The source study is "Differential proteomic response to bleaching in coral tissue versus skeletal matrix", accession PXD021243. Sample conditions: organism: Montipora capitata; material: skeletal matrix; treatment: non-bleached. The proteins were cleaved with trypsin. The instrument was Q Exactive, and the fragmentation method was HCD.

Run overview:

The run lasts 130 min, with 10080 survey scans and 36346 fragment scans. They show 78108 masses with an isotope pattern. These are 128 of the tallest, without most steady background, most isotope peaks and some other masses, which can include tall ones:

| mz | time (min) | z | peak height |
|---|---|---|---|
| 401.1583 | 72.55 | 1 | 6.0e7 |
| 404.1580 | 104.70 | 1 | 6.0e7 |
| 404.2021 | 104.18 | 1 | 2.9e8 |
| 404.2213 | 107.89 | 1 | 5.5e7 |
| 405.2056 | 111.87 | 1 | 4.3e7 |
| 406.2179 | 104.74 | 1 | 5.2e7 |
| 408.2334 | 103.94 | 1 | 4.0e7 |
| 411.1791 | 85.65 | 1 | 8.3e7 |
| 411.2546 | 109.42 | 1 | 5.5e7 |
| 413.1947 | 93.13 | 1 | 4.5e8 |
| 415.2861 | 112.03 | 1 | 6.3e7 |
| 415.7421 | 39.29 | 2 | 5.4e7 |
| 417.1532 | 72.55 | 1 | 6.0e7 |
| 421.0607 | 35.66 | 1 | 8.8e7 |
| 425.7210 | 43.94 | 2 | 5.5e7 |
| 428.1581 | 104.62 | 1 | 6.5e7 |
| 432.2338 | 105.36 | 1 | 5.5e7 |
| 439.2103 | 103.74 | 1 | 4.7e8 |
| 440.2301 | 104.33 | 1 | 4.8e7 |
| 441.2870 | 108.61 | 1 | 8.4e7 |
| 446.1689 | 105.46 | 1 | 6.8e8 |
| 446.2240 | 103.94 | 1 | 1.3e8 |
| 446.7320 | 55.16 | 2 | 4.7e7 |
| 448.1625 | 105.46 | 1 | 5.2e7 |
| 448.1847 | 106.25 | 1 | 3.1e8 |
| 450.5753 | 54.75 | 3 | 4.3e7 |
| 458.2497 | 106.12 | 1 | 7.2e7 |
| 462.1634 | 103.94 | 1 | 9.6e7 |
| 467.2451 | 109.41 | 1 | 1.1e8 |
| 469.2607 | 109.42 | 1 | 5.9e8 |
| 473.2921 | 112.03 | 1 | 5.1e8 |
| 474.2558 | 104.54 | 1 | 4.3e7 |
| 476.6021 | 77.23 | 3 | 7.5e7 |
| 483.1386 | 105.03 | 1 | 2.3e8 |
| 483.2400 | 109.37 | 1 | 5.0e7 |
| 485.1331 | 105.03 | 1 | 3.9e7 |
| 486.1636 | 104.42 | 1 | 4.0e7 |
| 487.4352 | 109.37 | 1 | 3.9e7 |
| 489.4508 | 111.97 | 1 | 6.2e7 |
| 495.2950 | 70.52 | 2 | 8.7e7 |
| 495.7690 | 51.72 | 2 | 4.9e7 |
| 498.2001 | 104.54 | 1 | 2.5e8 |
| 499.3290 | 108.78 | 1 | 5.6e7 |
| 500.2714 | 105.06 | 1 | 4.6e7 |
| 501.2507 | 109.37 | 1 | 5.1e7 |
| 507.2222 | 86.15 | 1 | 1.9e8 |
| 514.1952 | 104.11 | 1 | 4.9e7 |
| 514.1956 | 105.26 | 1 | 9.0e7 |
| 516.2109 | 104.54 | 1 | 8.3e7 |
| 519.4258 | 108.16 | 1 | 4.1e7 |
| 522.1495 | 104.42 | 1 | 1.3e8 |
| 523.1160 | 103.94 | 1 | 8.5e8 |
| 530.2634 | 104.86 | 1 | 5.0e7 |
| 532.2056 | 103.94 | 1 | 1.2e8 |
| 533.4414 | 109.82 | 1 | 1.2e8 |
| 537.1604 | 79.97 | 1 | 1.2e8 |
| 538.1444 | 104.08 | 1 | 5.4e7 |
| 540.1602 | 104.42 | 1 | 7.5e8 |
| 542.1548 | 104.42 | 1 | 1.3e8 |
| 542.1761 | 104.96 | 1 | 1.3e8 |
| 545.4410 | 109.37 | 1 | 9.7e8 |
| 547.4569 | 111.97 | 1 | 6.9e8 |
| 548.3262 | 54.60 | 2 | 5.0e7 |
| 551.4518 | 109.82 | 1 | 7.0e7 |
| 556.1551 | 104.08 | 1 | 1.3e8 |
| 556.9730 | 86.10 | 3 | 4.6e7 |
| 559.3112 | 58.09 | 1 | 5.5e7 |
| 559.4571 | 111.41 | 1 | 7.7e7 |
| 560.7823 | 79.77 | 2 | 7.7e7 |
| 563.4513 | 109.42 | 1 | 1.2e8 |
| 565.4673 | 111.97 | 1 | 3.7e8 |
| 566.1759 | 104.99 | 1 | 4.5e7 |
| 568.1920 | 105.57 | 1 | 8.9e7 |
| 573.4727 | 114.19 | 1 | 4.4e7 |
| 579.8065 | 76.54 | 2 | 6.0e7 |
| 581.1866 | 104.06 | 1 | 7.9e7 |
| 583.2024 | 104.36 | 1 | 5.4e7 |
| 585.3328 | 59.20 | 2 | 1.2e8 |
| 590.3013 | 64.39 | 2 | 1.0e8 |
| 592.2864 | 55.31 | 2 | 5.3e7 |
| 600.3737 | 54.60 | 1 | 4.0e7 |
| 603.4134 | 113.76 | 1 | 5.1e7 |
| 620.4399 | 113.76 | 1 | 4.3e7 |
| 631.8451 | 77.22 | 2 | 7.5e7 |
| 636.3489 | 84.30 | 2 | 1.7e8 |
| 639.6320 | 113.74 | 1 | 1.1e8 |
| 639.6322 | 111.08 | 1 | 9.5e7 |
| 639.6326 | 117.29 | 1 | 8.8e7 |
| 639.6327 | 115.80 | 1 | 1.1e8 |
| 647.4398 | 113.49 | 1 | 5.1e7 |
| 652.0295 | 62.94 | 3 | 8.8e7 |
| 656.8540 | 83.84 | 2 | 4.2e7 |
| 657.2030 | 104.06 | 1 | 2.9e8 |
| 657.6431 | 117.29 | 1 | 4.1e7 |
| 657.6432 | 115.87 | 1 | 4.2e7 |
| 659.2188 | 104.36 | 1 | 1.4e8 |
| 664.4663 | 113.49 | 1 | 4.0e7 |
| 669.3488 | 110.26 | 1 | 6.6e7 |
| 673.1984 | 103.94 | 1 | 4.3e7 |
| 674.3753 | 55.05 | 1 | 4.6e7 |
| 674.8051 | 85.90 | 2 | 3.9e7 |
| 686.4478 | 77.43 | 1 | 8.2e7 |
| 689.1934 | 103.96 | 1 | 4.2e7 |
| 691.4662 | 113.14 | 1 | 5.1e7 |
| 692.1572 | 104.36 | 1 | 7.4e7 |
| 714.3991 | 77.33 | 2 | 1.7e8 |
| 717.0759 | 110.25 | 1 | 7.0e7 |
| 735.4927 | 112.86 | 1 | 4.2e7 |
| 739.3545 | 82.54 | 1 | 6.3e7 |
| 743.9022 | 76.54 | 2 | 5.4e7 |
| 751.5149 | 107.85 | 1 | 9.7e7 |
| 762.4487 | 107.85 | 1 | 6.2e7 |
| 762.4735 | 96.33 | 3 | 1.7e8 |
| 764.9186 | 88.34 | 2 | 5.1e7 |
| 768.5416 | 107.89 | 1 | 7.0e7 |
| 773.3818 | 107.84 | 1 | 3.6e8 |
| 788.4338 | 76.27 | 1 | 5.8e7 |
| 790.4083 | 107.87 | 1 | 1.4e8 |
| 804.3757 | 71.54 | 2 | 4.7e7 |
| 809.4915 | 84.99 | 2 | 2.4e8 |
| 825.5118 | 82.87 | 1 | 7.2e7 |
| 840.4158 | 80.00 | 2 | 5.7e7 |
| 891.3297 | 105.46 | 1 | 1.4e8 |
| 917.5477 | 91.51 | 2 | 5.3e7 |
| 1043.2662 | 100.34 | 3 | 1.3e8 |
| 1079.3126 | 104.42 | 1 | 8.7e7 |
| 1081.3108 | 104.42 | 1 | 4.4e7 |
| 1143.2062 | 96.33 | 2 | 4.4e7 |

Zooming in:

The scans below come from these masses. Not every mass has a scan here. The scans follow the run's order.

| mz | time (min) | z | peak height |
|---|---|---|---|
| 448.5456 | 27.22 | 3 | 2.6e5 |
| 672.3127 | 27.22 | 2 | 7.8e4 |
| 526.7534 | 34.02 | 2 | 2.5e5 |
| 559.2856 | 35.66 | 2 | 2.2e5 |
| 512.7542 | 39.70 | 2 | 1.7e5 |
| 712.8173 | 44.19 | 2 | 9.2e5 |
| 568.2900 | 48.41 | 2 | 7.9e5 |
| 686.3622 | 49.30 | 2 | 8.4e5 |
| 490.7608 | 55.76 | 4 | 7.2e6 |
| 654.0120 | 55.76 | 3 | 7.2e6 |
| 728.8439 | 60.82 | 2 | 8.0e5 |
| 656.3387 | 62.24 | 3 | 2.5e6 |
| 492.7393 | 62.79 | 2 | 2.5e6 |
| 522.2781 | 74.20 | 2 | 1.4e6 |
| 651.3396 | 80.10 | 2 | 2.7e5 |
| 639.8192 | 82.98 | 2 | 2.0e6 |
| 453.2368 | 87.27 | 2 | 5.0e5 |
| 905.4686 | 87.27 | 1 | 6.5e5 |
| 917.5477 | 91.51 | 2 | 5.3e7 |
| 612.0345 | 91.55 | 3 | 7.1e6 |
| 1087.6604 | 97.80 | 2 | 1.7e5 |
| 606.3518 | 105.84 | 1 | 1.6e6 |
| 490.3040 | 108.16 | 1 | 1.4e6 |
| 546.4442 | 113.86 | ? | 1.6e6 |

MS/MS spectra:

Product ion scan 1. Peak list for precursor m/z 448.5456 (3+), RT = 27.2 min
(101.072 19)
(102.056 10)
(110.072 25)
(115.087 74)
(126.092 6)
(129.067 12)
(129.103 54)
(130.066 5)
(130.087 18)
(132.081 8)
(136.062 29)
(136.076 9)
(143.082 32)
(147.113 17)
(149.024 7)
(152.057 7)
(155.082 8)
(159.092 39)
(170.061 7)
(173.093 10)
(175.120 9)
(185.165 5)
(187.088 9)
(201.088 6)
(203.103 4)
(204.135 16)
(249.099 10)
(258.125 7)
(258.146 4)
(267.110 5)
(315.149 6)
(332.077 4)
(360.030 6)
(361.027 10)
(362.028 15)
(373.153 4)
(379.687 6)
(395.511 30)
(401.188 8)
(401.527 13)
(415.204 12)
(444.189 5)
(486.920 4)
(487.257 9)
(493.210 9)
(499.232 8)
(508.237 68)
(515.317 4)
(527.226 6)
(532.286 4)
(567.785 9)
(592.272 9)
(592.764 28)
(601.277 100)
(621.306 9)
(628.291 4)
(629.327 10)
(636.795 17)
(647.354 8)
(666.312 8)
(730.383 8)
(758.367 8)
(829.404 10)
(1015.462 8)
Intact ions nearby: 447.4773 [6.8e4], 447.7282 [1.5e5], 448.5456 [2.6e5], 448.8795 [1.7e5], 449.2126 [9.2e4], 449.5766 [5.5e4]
Proposed sequence: AAWGEAHKC[+57.0215]EGK
Conf.: 99%
Annotation:
immonium E	102.06
immonium H	110.07
a2	115.09
y1-H2O	129.10
y1-NH3	130.09
b2	143.08
y1	147.11
immonium W	159.09
int EA-CO	173.09
int EA	201.09
y2	204.14
int AW	258.13
int WGE	373.15
y6^2	379.69
y10^3	401.19
y7^2	415.20
int AWGE	444.19
y4	493.21
y9-H2O^2	499.23
y9^2	508.24
y10-H2O^2	592.27
y10-NH3^2	592.76
y10^2	601.28
y5	621.31
y11^2	636.80
y6	758.37
y7	829.40
y9	1015.46

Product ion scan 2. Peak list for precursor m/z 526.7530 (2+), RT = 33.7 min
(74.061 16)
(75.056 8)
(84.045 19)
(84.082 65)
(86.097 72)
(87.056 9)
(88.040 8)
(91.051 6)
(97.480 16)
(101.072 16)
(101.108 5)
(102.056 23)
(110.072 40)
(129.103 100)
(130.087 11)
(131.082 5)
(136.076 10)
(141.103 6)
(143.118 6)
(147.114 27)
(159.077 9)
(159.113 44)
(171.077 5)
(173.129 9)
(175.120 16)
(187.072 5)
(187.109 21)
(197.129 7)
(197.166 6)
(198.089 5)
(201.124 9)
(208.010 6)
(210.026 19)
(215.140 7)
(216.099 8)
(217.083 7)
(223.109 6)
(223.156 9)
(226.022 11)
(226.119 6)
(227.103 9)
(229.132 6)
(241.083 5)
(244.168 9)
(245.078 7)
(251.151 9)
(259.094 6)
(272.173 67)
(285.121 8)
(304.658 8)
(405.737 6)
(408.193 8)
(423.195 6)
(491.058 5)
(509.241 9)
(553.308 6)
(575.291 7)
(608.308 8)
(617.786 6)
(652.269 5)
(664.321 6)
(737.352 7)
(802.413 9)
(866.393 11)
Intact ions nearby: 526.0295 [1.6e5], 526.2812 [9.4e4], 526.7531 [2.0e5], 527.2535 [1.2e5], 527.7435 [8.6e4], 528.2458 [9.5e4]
Proposed sequence: SVEEVTNM[+15.9949]K
Conf.: 90%
Annotation:
immonium T	74.06
immonium E-H2O	84.05
immonium K-NH3	84.08
immonium N	87.06
immonium K	101.11
immonium E	102.06
y1-H2O	129.10
y1-NH3	130.09
y1	147.11
a2	159.11
b2	187.11
y5^2	304.66
y3	408.19
y4	509.24
y5	608.31
y6	737.35
y7	866.39

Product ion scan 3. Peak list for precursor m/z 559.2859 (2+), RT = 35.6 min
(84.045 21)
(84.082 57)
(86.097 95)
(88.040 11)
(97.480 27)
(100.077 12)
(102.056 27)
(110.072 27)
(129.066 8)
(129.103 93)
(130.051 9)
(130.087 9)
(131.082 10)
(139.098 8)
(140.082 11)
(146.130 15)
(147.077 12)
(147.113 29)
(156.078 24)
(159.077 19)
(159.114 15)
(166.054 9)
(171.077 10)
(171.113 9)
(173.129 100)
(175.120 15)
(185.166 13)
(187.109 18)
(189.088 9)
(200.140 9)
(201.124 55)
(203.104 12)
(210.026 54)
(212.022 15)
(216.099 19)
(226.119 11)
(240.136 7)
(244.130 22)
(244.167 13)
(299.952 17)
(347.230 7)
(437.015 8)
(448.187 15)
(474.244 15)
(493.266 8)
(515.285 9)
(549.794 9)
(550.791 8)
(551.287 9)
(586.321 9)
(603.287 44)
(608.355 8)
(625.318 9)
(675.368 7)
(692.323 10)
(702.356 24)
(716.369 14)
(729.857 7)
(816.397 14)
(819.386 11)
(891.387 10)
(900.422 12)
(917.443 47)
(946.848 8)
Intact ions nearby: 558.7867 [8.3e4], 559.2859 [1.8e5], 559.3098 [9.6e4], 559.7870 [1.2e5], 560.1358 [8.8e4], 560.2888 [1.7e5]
Proposed sequence: SITNVENANR
Conf.: 99%
Annotation:
immonium E-H2O	84.05
immonium L/I	86.10
immonium E	102.06
a2	173.13
y1	175.12
b2	201.12
y4	474.24
b5	515.29
y5	603.29
y6	702.36
y7	816.40
y8-NH3	900.42
y8	917.44

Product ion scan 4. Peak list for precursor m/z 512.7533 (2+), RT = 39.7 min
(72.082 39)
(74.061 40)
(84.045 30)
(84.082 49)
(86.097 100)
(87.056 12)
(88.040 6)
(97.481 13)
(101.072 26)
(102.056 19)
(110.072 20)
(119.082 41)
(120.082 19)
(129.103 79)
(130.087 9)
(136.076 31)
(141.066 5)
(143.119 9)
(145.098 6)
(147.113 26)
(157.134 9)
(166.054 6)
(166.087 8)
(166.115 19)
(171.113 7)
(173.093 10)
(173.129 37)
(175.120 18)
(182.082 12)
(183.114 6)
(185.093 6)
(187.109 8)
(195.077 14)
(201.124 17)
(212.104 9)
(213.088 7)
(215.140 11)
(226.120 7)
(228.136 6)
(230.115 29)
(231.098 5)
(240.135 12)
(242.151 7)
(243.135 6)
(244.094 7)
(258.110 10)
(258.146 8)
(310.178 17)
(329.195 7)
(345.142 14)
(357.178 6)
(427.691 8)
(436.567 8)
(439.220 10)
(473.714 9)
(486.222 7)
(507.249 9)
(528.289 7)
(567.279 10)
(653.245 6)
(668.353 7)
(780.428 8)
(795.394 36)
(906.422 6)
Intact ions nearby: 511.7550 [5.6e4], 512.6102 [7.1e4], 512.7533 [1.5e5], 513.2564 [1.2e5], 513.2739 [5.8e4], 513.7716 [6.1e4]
Proposed sequence: TQDLQEKY
Conf.: 99%
Annotation:
a1	74.06
immonium E-H2O	84.05
immonium K-NH3	84.08
immonium L/I	86.10
immonium D	88.04
immonium Q	101.07
immonium E	102.06
immonium Y	136.08
y1	182.08
b2-H2O	212.10
b2-NH3	213.09
b2	230.12
y2	310.18
b3	345.14
int QDL	357.18
y3	439.22
int DLQE	486.22
y4	567.28
y6	795.39
y7-NH3	906.42

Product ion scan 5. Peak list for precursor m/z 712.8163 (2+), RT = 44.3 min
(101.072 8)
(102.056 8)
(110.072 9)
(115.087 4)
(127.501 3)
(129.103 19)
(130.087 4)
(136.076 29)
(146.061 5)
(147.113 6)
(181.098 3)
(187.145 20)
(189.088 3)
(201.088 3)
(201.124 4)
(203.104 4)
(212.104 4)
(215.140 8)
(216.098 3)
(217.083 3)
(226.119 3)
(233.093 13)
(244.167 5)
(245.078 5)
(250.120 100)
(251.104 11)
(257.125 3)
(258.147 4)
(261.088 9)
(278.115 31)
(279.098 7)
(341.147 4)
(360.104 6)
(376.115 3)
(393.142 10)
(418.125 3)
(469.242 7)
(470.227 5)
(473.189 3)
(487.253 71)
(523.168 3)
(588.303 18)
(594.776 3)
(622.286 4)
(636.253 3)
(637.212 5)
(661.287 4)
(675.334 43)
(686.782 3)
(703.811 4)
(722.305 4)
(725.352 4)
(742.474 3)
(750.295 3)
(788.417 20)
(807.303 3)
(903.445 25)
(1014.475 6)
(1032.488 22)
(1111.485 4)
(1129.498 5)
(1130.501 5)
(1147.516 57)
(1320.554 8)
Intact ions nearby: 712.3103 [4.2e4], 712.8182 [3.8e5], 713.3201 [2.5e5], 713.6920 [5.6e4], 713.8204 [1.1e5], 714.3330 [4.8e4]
Proposed sequence: NYDEDLSTPNEK
Conf.: 99%
Annotation:
immonium E	102.06
y1-H2O	129.10
y1-NH3	130.09
immonium Y	136.08
y1	147.11
int ST	189.09
int LS	201.12
int PN	212.10
int DE-CO	217.08
int DE	245.08
a2	250.12
int YD-CO	251.10
y2-H2O	258.15
b2-NH3	261.09
b2	278.12
int YD	279.10
int PNE	341.15
int DED	360.10
b3-NH3	376.12
b3	393.14
y4-H2O	469.24
y4-NH3	470.23
int DEDL	473.19
y4	487.25
int YDED	523.17
y5	588.30
b5	637.21
y6	675.33
parent-H2O^2	703.81
a6	722.31
b6	750.30
y7	788.42
y8	903.45
y9-H2O	1014.48
y9	1032.49
y10-H2O	1129.50
y10-H2O+i	1130.50
y10	1147.52

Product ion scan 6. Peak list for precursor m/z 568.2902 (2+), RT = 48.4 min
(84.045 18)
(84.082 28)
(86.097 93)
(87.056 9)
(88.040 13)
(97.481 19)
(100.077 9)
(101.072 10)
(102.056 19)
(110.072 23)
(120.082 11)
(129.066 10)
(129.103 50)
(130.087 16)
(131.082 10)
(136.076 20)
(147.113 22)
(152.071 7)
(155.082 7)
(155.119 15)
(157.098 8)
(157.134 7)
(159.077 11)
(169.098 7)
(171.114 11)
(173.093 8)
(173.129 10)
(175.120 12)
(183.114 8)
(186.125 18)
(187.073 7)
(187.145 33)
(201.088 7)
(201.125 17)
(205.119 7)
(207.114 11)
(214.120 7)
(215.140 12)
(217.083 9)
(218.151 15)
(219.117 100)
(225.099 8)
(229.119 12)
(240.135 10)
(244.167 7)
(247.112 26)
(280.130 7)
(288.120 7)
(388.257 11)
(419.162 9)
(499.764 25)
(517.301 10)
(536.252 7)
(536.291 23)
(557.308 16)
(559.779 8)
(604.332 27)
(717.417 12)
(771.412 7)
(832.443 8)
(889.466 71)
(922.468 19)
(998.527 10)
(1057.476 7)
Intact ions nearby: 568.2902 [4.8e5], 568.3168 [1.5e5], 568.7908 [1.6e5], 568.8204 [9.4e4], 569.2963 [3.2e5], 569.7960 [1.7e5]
Proposed sequence: M[+15.9949]VGDISEAVAK
Conf.: 99%
Annotation:
immonium E-H2O	84.05
immonium K-NH3	84.08
immonium L/I	86.10
immonium D	88.04
immonium E	102.06
y1-H2O	129.10
y1-NH3	130.09
y1	147.11
int VG	157.10
int AV	171.11
int EA-CO	173.09
b2-CH4SO	183.11
int EA	201.09
y2-NH3	201.13
int SE	217.08
y2	218.15
a2	219.12
int DI	229.12
b3-CH4SO	240.14
b2	247.11
int SEA	288.12
y4	388.26
b4	419.16
y5	517.30
parent-CH4SO^2	536.29
parent-NH3^2	559.78
y6	604.33
y7	717.42
y8	832.44
y9	889.47

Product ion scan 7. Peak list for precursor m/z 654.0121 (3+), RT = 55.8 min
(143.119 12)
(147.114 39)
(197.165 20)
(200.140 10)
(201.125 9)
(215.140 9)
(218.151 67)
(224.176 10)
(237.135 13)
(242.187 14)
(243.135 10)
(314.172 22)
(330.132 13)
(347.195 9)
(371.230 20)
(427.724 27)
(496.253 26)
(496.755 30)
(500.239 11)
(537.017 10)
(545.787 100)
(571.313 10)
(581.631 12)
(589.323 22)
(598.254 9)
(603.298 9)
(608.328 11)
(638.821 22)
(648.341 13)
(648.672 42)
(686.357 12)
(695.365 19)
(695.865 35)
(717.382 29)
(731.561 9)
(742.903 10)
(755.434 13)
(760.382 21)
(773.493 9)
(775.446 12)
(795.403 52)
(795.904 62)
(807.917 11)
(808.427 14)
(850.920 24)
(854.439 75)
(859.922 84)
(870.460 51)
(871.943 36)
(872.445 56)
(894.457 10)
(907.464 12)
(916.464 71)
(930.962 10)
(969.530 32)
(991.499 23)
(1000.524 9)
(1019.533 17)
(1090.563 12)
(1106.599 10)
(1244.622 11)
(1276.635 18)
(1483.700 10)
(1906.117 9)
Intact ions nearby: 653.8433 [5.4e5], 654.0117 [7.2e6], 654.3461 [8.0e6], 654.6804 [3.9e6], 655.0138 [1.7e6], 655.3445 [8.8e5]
Proposed sequence: KLEAELADVHHQLEEAK
Conf.: 99%
Annotation:
y1	147.11
y2-H2O	200.14
y2-NH3	201.13
int LE-CO	215.14
y2	218.15
b2-H2O	224.18
int VH	237.14
b2	242.19
int LE	243.14
int LEA	314.17
int EAE	330.13
y3	347.20
b3	371.23
y7^2	427.72
y8^2	496.25
y8^2+i	496.76
int QLEE	500.24
y9^2	545.79
b5	571.31
y5	589.32
y10^2	603.30
y11^2	638.82
parent-NH3^3	648.34
b12^2	686.36
y12^2	695.37
y6	717.38
b13^2	742.90
b7	755.43
y14^2	795.40
y14^2+i	795.90
y15-H2O^2	850.92
y7	854.44
y15^2	859.92
b8	870.46
b15^2	871.94
b15^2+i	872.45
b16^2	907.46
y16^2	916.46
b9	969.53
y8	991.50
y9	1090.56
b10	1106.60
y11	1276.64

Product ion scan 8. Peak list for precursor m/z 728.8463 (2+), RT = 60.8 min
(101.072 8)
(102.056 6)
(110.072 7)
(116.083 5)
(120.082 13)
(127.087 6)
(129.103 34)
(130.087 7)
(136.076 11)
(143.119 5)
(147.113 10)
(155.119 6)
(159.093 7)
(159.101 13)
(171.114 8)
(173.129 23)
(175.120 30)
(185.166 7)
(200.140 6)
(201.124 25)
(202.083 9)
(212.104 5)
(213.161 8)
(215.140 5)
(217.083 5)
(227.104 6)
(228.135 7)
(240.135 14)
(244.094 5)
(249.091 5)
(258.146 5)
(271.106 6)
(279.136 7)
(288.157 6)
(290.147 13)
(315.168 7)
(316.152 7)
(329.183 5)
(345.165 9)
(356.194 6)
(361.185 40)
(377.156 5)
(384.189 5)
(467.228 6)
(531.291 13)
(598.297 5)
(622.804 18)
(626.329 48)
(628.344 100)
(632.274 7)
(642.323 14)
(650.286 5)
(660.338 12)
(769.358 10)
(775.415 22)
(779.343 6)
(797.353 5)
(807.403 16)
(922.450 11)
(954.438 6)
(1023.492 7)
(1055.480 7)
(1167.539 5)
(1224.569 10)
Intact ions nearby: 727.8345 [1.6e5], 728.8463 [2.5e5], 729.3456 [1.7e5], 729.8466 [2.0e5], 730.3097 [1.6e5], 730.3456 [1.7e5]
Proposed sequence: LSGGSTM[+15.9949]YPGISDR
Conf.: 95%
Other candidates: LSGGSTMYP[+15.9949]GISDR (5%)
Annotation for the leading candidate:
immonium Y	136.08
a2	173.13
y1	175.12
b2	201.12
int SGG	202.08
b3-H2O	240.14
b3	258.15
y2	290.15
b4	315.17
int ISD	316.15
b5-H2O	384.19
y6-H2O	626.33
b7-H2O	632.27
b7	650.29
y7	807.40
y8	954.44
y9	1055.48
b12	1167.54

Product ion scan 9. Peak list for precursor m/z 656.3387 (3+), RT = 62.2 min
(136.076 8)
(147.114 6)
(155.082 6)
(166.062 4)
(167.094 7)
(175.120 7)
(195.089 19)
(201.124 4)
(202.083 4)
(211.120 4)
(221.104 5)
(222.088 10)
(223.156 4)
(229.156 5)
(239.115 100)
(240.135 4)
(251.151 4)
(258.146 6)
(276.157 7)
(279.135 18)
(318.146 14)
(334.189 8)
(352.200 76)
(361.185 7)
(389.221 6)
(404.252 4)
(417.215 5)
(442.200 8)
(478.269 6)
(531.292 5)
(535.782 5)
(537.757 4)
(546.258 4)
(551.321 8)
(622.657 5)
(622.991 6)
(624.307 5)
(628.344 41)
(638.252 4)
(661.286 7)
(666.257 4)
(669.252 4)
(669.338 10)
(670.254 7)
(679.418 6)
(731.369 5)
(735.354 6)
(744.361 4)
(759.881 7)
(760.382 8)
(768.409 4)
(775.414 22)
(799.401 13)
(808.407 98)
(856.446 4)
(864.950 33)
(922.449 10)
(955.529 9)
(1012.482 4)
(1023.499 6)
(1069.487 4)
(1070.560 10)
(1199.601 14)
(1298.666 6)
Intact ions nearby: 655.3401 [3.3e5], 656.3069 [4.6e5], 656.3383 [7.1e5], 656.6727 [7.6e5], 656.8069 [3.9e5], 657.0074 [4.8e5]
Proposed sequence: THLPGYVEDFEKFKEK
Conf.: 99%
Annotation:
immonium Y	136.08
y1	147.11
int PG	155.08
a2	211.12
b2-H2O	221.10
int HL-CO	223.16
b2	239.12
int HL	251.15
y2-H2O	258.15
y2	276.16
int PGY	318.15
b3-H2O	334.19
b3	352.20
y3	404.25
int PGYV	417.22
y7^2	478.27
y8^2	535.78
int PGYVE	546.26
y4	551.32
y15^3	622.66
y15^3+i	622.99
int PGYVED	661.29
b6	669.34
y5	679.42
y11^2	731.37
y12^2	759.88
y12^2+i	760.38
b7	768.41
y13-H2O^2	799.40
y13^2	808.41
y14^2	864.95
y7	955.53
b9	1012.48
y8	1070.56
y9	1199.60
y10	1298.67

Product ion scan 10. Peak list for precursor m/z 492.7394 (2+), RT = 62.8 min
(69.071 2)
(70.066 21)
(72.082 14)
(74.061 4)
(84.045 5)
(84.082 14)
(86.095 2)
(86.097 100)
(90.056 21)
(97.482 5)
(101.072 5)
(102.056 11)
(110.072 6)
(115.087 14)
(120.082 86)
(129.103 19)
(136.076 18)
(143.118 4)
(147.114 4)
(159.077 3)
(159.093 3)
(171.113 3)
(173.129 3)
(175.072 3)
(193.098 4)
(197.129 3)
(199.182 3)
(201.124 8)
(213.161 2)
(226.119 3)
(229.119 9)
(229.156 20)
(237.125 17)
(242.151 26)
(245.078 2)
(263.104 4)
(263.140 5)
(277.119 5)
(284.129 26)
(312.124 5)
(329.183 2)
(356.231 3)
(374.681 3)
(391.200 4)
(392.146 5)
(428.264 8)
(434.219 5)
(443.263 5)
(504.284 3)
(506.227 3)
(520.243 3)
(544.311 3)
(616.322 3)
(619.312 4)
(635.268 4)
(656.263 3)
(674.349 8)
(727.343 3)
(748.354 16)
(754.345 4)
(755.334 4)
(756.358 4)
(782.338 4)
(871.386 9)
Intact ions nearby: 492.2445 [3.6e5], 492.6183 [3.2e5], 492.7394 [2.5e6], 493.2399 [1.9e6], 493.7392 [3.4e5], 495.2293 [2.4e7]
Proposed sequence: IDKFDEFA
Conf.: 98%
Annotation:
immonium E-H2O	84.05
immonium K-NH3	84.08
immonium L/I	86.10
y1	90.06
immonium E	102.06
immonium F	120.08
a2	201.12
b2	229.12
y2	237.13
int DE	245.08
int FD	263.10
int EF	277.12
b6^2	374.68
int DKF	391.20
int FDE	392.15
b4	504.28
int DKFD	506.23
int KFDE	520.24
b5	619.31
b6	748.35
y6	756.36
y7	871.39

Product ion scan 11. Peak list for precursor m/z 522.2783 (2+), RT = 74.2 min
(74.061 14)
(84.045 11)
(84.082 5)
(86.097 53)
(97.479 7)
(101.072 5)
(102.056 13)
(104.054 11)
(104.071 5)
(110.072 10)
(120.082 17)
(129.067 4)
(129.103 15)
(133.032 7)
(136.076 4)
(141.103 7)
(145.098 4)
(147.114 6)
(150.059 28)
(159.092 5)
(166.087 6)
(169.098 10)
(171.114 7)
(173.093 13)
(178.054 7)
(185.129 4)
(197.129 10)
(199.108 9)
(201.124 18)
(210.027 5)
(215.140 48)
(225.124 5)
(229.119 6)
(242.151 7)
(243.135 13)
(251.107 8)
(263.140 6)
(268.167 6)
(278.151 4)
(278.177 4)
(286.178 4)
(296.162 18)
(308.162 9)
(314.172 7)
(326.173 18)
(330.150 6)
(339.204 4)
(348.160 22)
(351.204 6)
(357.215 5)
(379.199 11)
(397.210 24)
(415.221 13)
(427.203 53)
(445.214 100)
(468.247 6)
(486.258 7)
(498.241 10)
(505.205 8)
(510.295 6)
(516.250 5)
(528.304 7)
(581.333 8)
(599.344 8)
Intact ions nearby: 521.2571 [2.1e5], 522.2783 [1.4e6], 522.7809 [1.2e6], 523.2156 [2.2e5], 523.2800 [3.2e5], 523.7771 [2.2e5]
Proposed sequence: EITALAPPTM
Conf.: 99%
Annotation:
immonium T	74.06
immonium E-H2O	84.05
immonium L/I	86.10
a1	102.06
immonium M	104.05
int AP-CO	141.10
int TA-CO	145.10
y1	150.06
int AP	169.10
int PT-CO	171.11
int TA	173.09
int AL	185.13
int PT	199.11
a2	215.14
b2-H2O	225.12
b2	243.14
y2	251.11
int ITA-H2O	268.17
int PPT-H2O	278.15
int ITA	286.18
int PPT	296.16
b3-H2O	326.17
y3-H2O	330.15
y3	348.16
int TALA	357.22
b4-H2O	397.21
b4	415.22
y4-H2O	427.20
y4	445.21
y5-H2O	498.24
b5-H2O	510.30
y5	516.25
b5	528.30
b6-H2O	581.33
b6	599.34

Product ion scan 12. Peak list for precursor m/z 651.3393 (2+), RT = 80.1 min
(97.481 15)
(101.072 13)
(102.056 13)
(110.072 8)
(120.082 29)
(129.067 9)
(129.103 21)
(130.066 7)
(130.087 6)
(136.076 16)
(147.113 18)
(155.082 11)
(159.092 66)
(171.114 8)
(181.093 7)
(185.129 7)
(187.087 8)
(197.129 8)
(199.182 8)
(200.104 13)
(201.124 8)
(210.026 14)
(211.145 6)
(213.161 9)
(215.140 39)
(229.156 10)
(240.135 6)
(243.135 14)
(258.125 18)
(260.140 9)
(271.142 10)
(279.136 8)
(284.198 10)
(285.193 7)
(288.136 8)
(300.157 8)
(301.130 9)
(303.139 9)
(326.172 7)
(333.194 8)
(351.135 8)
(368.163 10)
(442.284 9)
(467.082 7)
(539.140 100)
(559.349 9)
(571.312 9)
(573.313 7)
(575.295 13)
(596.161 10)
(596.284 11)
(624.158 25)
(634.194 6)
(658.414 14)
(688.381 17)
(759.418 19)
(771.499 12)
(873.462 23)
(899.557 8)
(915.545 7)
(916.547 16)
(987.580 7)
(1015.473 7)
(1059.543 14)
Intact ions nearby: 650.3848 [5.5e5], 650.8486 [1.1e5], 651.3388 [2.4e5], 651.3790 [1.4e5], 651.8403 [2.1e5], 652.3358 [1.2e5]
Proposed sequence: none found

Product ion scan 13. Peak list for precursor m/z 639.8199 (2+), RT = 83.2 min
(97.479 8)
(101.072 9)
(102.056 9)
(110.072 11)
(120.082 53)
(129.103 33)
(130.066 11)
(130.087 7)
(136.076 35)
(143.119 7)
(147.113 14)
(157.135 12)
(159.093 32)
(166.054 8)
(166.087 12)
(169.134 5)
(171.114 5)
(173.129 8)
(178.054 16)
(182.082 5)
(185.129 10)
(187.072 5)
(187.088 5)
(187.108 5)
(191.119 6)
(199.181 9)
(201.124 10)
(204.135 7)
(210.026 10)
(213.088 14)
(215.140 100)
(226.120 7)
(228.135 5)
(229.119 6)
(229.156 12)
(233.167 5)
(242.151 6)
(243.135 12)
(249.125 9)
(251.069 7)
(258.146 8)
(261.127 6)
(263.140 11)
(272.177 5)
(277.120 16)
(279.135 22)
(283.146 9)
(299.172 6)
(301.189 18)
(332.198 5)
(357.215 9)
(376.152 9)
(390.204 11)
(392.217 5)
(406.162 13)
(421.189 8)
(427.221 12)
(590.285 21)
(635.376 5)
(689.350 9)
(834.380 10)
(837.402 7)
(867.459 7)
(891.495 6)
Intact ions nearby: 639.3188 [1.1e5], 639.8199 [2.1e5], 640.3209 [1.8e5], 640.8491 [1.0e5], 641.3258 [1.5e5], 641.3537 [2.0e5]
Proposed sequence: AIFEEVYPDPV
Conf.: 99%
Annotation:
immonium E	102.06
immonium F	120.08
immonium Y	136.08
a2	157.14
b2	185.13
y2	215.14
b3	332.20
int YPD	376.15
int IFE	390.20
int FEE	406.16
y4	427.22
b5	590.29
b6	689.35

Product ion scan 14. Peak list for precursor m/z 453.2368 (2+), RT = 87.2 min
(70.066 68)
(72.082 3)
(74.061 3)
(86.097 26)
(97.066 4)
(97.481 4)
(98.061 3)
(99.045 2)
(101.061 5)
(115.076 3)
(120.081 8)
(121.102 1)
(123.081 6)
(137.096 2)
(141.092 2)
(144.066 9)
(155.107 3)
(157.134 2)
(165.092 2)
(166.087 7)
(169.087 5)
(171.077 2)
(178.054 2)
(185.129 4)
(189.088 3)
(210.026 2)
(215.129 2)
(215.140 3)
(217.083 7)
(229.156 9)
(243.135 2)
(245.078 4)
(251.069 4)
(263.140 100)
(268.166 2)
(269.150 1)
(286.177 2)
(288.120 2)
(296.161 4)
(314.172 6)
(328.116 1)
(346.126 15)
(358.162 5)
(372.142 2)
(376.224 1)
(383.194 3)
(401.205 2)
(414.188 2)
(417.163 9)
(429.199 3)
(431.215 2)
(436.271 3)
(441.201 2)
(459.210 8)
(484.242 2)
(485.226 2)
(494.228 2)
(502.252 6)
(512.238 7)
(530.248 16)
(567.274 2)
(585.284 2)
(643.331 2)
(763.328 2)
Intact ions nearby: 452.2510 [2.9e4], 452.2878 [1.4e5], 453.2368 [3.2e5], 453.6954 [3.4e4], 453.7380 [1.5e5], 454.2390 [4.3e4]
Proposed sequence: TDEIAIPF
Conf.: 99%
Annotation:
immonium P	70.07
a1	74.06
immonium L/I	86.10
immonium F	120.08
int IA-CO	157.13
y1	166.09
int IA	185.13
a2	189.09
int EI-CO	215.14
b2	217.08
int EI	243.14
int DE	245.08
y2	263.14
int EIA-H2O	296.16
int EIA	314.17
b3-H2O	328.12
b3	346.13
int DEI	358.16
y3	376.22
int DEIA	429.20
a4	431.22
b4-H2O	441.20
b4	459.21
a5	502.25
b5-H2O	512.24
b5	530.25
b6	643.33

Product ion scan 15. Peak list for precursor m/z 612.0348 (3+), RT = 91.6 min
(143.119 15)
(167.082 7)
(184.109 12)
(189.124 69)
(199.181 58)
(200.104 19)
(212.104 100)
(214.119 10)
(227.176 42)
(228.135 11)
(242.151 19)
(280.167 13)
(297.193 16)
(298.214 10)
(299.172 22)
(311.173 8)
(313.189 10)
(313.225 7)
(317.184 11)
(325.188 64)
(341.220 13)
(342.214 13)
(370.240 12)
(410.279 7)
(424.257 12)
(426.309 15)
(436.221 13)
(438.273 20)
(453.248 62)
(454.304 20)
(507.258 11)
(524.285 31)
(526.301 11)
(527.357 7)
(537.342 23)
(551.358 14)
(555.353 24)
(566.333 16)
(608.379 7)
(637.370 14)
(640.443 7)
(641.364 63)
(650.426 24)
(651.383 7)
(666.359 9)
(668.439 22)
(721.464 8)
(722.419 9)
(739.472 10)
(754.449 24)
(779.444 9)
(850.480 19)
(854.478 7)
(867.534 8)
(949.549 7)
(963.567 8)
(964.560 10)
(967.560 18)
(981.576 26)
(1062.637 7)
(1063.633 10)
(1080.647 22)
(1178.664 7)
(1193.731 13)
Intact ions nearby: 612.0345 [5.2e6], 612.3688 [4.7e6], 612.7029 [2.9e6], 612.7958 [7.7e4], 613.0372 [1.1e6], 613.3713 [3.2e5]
Proposed sequence: LLAGVTIAQGGVLPNIQAV
Conf.: 99%
Annotation:
int PN-CO	184.11
y2	189.12
a2	199.18
int AQ	200.10
int PN	212.10
int GGV	214.12
b2	227.18
int NI	228.14
int IQ	242.15
b3	298.21
y3-H2O	299.17
int IAQ	313.19
y3	317.18
int LPN	325.19
int LAGV	341.22
int VLPN	424.26
a5	426.31
int LPNI	438.27
int PNIQ	453.25
b5	454.30
int PNIQA	524.29
a6	527.36
b6-H2O	537.34
b6	555.35
a7	640.44
y6	641.36
b7-H2O	650.43
b7	668.44
b8-H2O	721.46
b8	739.47
y7	754.45
b9	867.53
b11-H2O	963.57
y10	967.56
b11	981.58
b12-H2O	1062.64
b12	1080.65
b13	1193.73

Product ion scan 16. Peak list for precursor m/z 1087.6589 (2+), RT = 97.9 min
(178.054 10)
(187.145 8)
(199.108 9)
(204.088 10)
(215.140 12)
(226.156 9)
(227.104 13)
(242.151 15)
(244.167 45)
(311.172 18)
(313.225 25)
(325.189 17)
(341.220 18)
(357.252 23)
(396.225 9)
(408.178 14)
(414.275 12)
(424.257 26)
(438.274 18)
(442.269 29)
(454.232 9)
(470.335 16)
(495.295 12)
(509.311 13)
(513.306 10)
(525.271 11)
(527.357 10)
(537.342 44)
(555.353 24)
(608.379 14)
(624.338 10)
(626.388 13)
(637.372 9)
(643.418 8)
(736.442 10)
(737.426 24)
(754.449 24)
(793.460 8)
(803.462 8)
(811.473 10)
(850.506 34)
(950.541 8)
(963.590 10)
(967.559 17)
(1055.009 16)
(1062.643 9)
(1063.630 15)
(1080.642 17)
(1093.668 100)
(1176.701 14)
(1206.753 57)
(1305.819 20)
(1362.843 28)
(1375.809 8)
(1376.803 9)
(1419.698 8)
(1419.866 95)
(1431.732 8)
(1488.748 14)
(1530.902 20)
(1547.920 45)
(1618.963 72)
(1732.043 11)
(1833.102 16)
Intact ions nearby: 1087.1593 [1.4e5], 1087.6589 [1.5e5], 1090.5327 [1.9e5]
Proposed sequence: none found

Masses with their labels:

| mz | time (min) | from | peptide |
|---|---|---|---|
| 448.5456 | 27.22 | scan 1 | AAWGEAHKC[+57.0215]EGK |
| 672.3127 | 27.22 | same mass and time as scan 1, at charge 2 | AAWGEAHKC[+57.0215]EGK |
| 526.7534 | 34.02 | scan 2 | SVEEVTNM[+15.9949]K |
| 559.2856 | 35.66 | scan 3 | SITNVENANR |
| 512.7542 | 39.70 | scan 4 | TQDLQEKY |
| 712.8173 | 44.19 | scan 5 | NYDEDLSTPNEK |
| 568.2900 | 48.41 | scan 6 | M[+15.9949]VGDISEAVAK |
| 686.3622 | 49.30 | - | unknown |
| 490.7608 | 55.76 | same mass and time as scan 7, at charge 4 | KLEAELADVHHQLEEAK |
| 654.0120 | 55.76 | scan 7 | KLEAELADVHHQLEEAK |
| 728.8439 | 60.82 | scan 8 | LSGGSTM[+15.9949]YPGISDR (site uncertain) |
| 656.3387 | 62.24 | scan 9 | THLPGYVEDFEKFKEK |
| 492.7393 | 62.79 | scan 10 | IDKFDEFA |
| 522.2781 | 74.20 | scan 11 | EITALAPPTM |
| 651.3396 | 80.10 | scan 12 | unknown |
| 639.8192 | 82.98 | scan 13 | AIFEEVYPDPV |
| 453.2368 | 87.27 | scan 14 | TDEIAIPF |
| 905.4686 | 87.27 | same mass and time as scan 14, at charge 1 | TDEIAIPF |
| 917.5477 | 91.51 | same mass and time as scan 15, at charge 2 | LLAGVTIAQGGVLPNIQAV |
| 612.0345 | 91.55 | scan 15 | LLAGVTIAQGGVLPNIQAV |
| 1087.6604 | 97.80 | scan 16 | unknown |
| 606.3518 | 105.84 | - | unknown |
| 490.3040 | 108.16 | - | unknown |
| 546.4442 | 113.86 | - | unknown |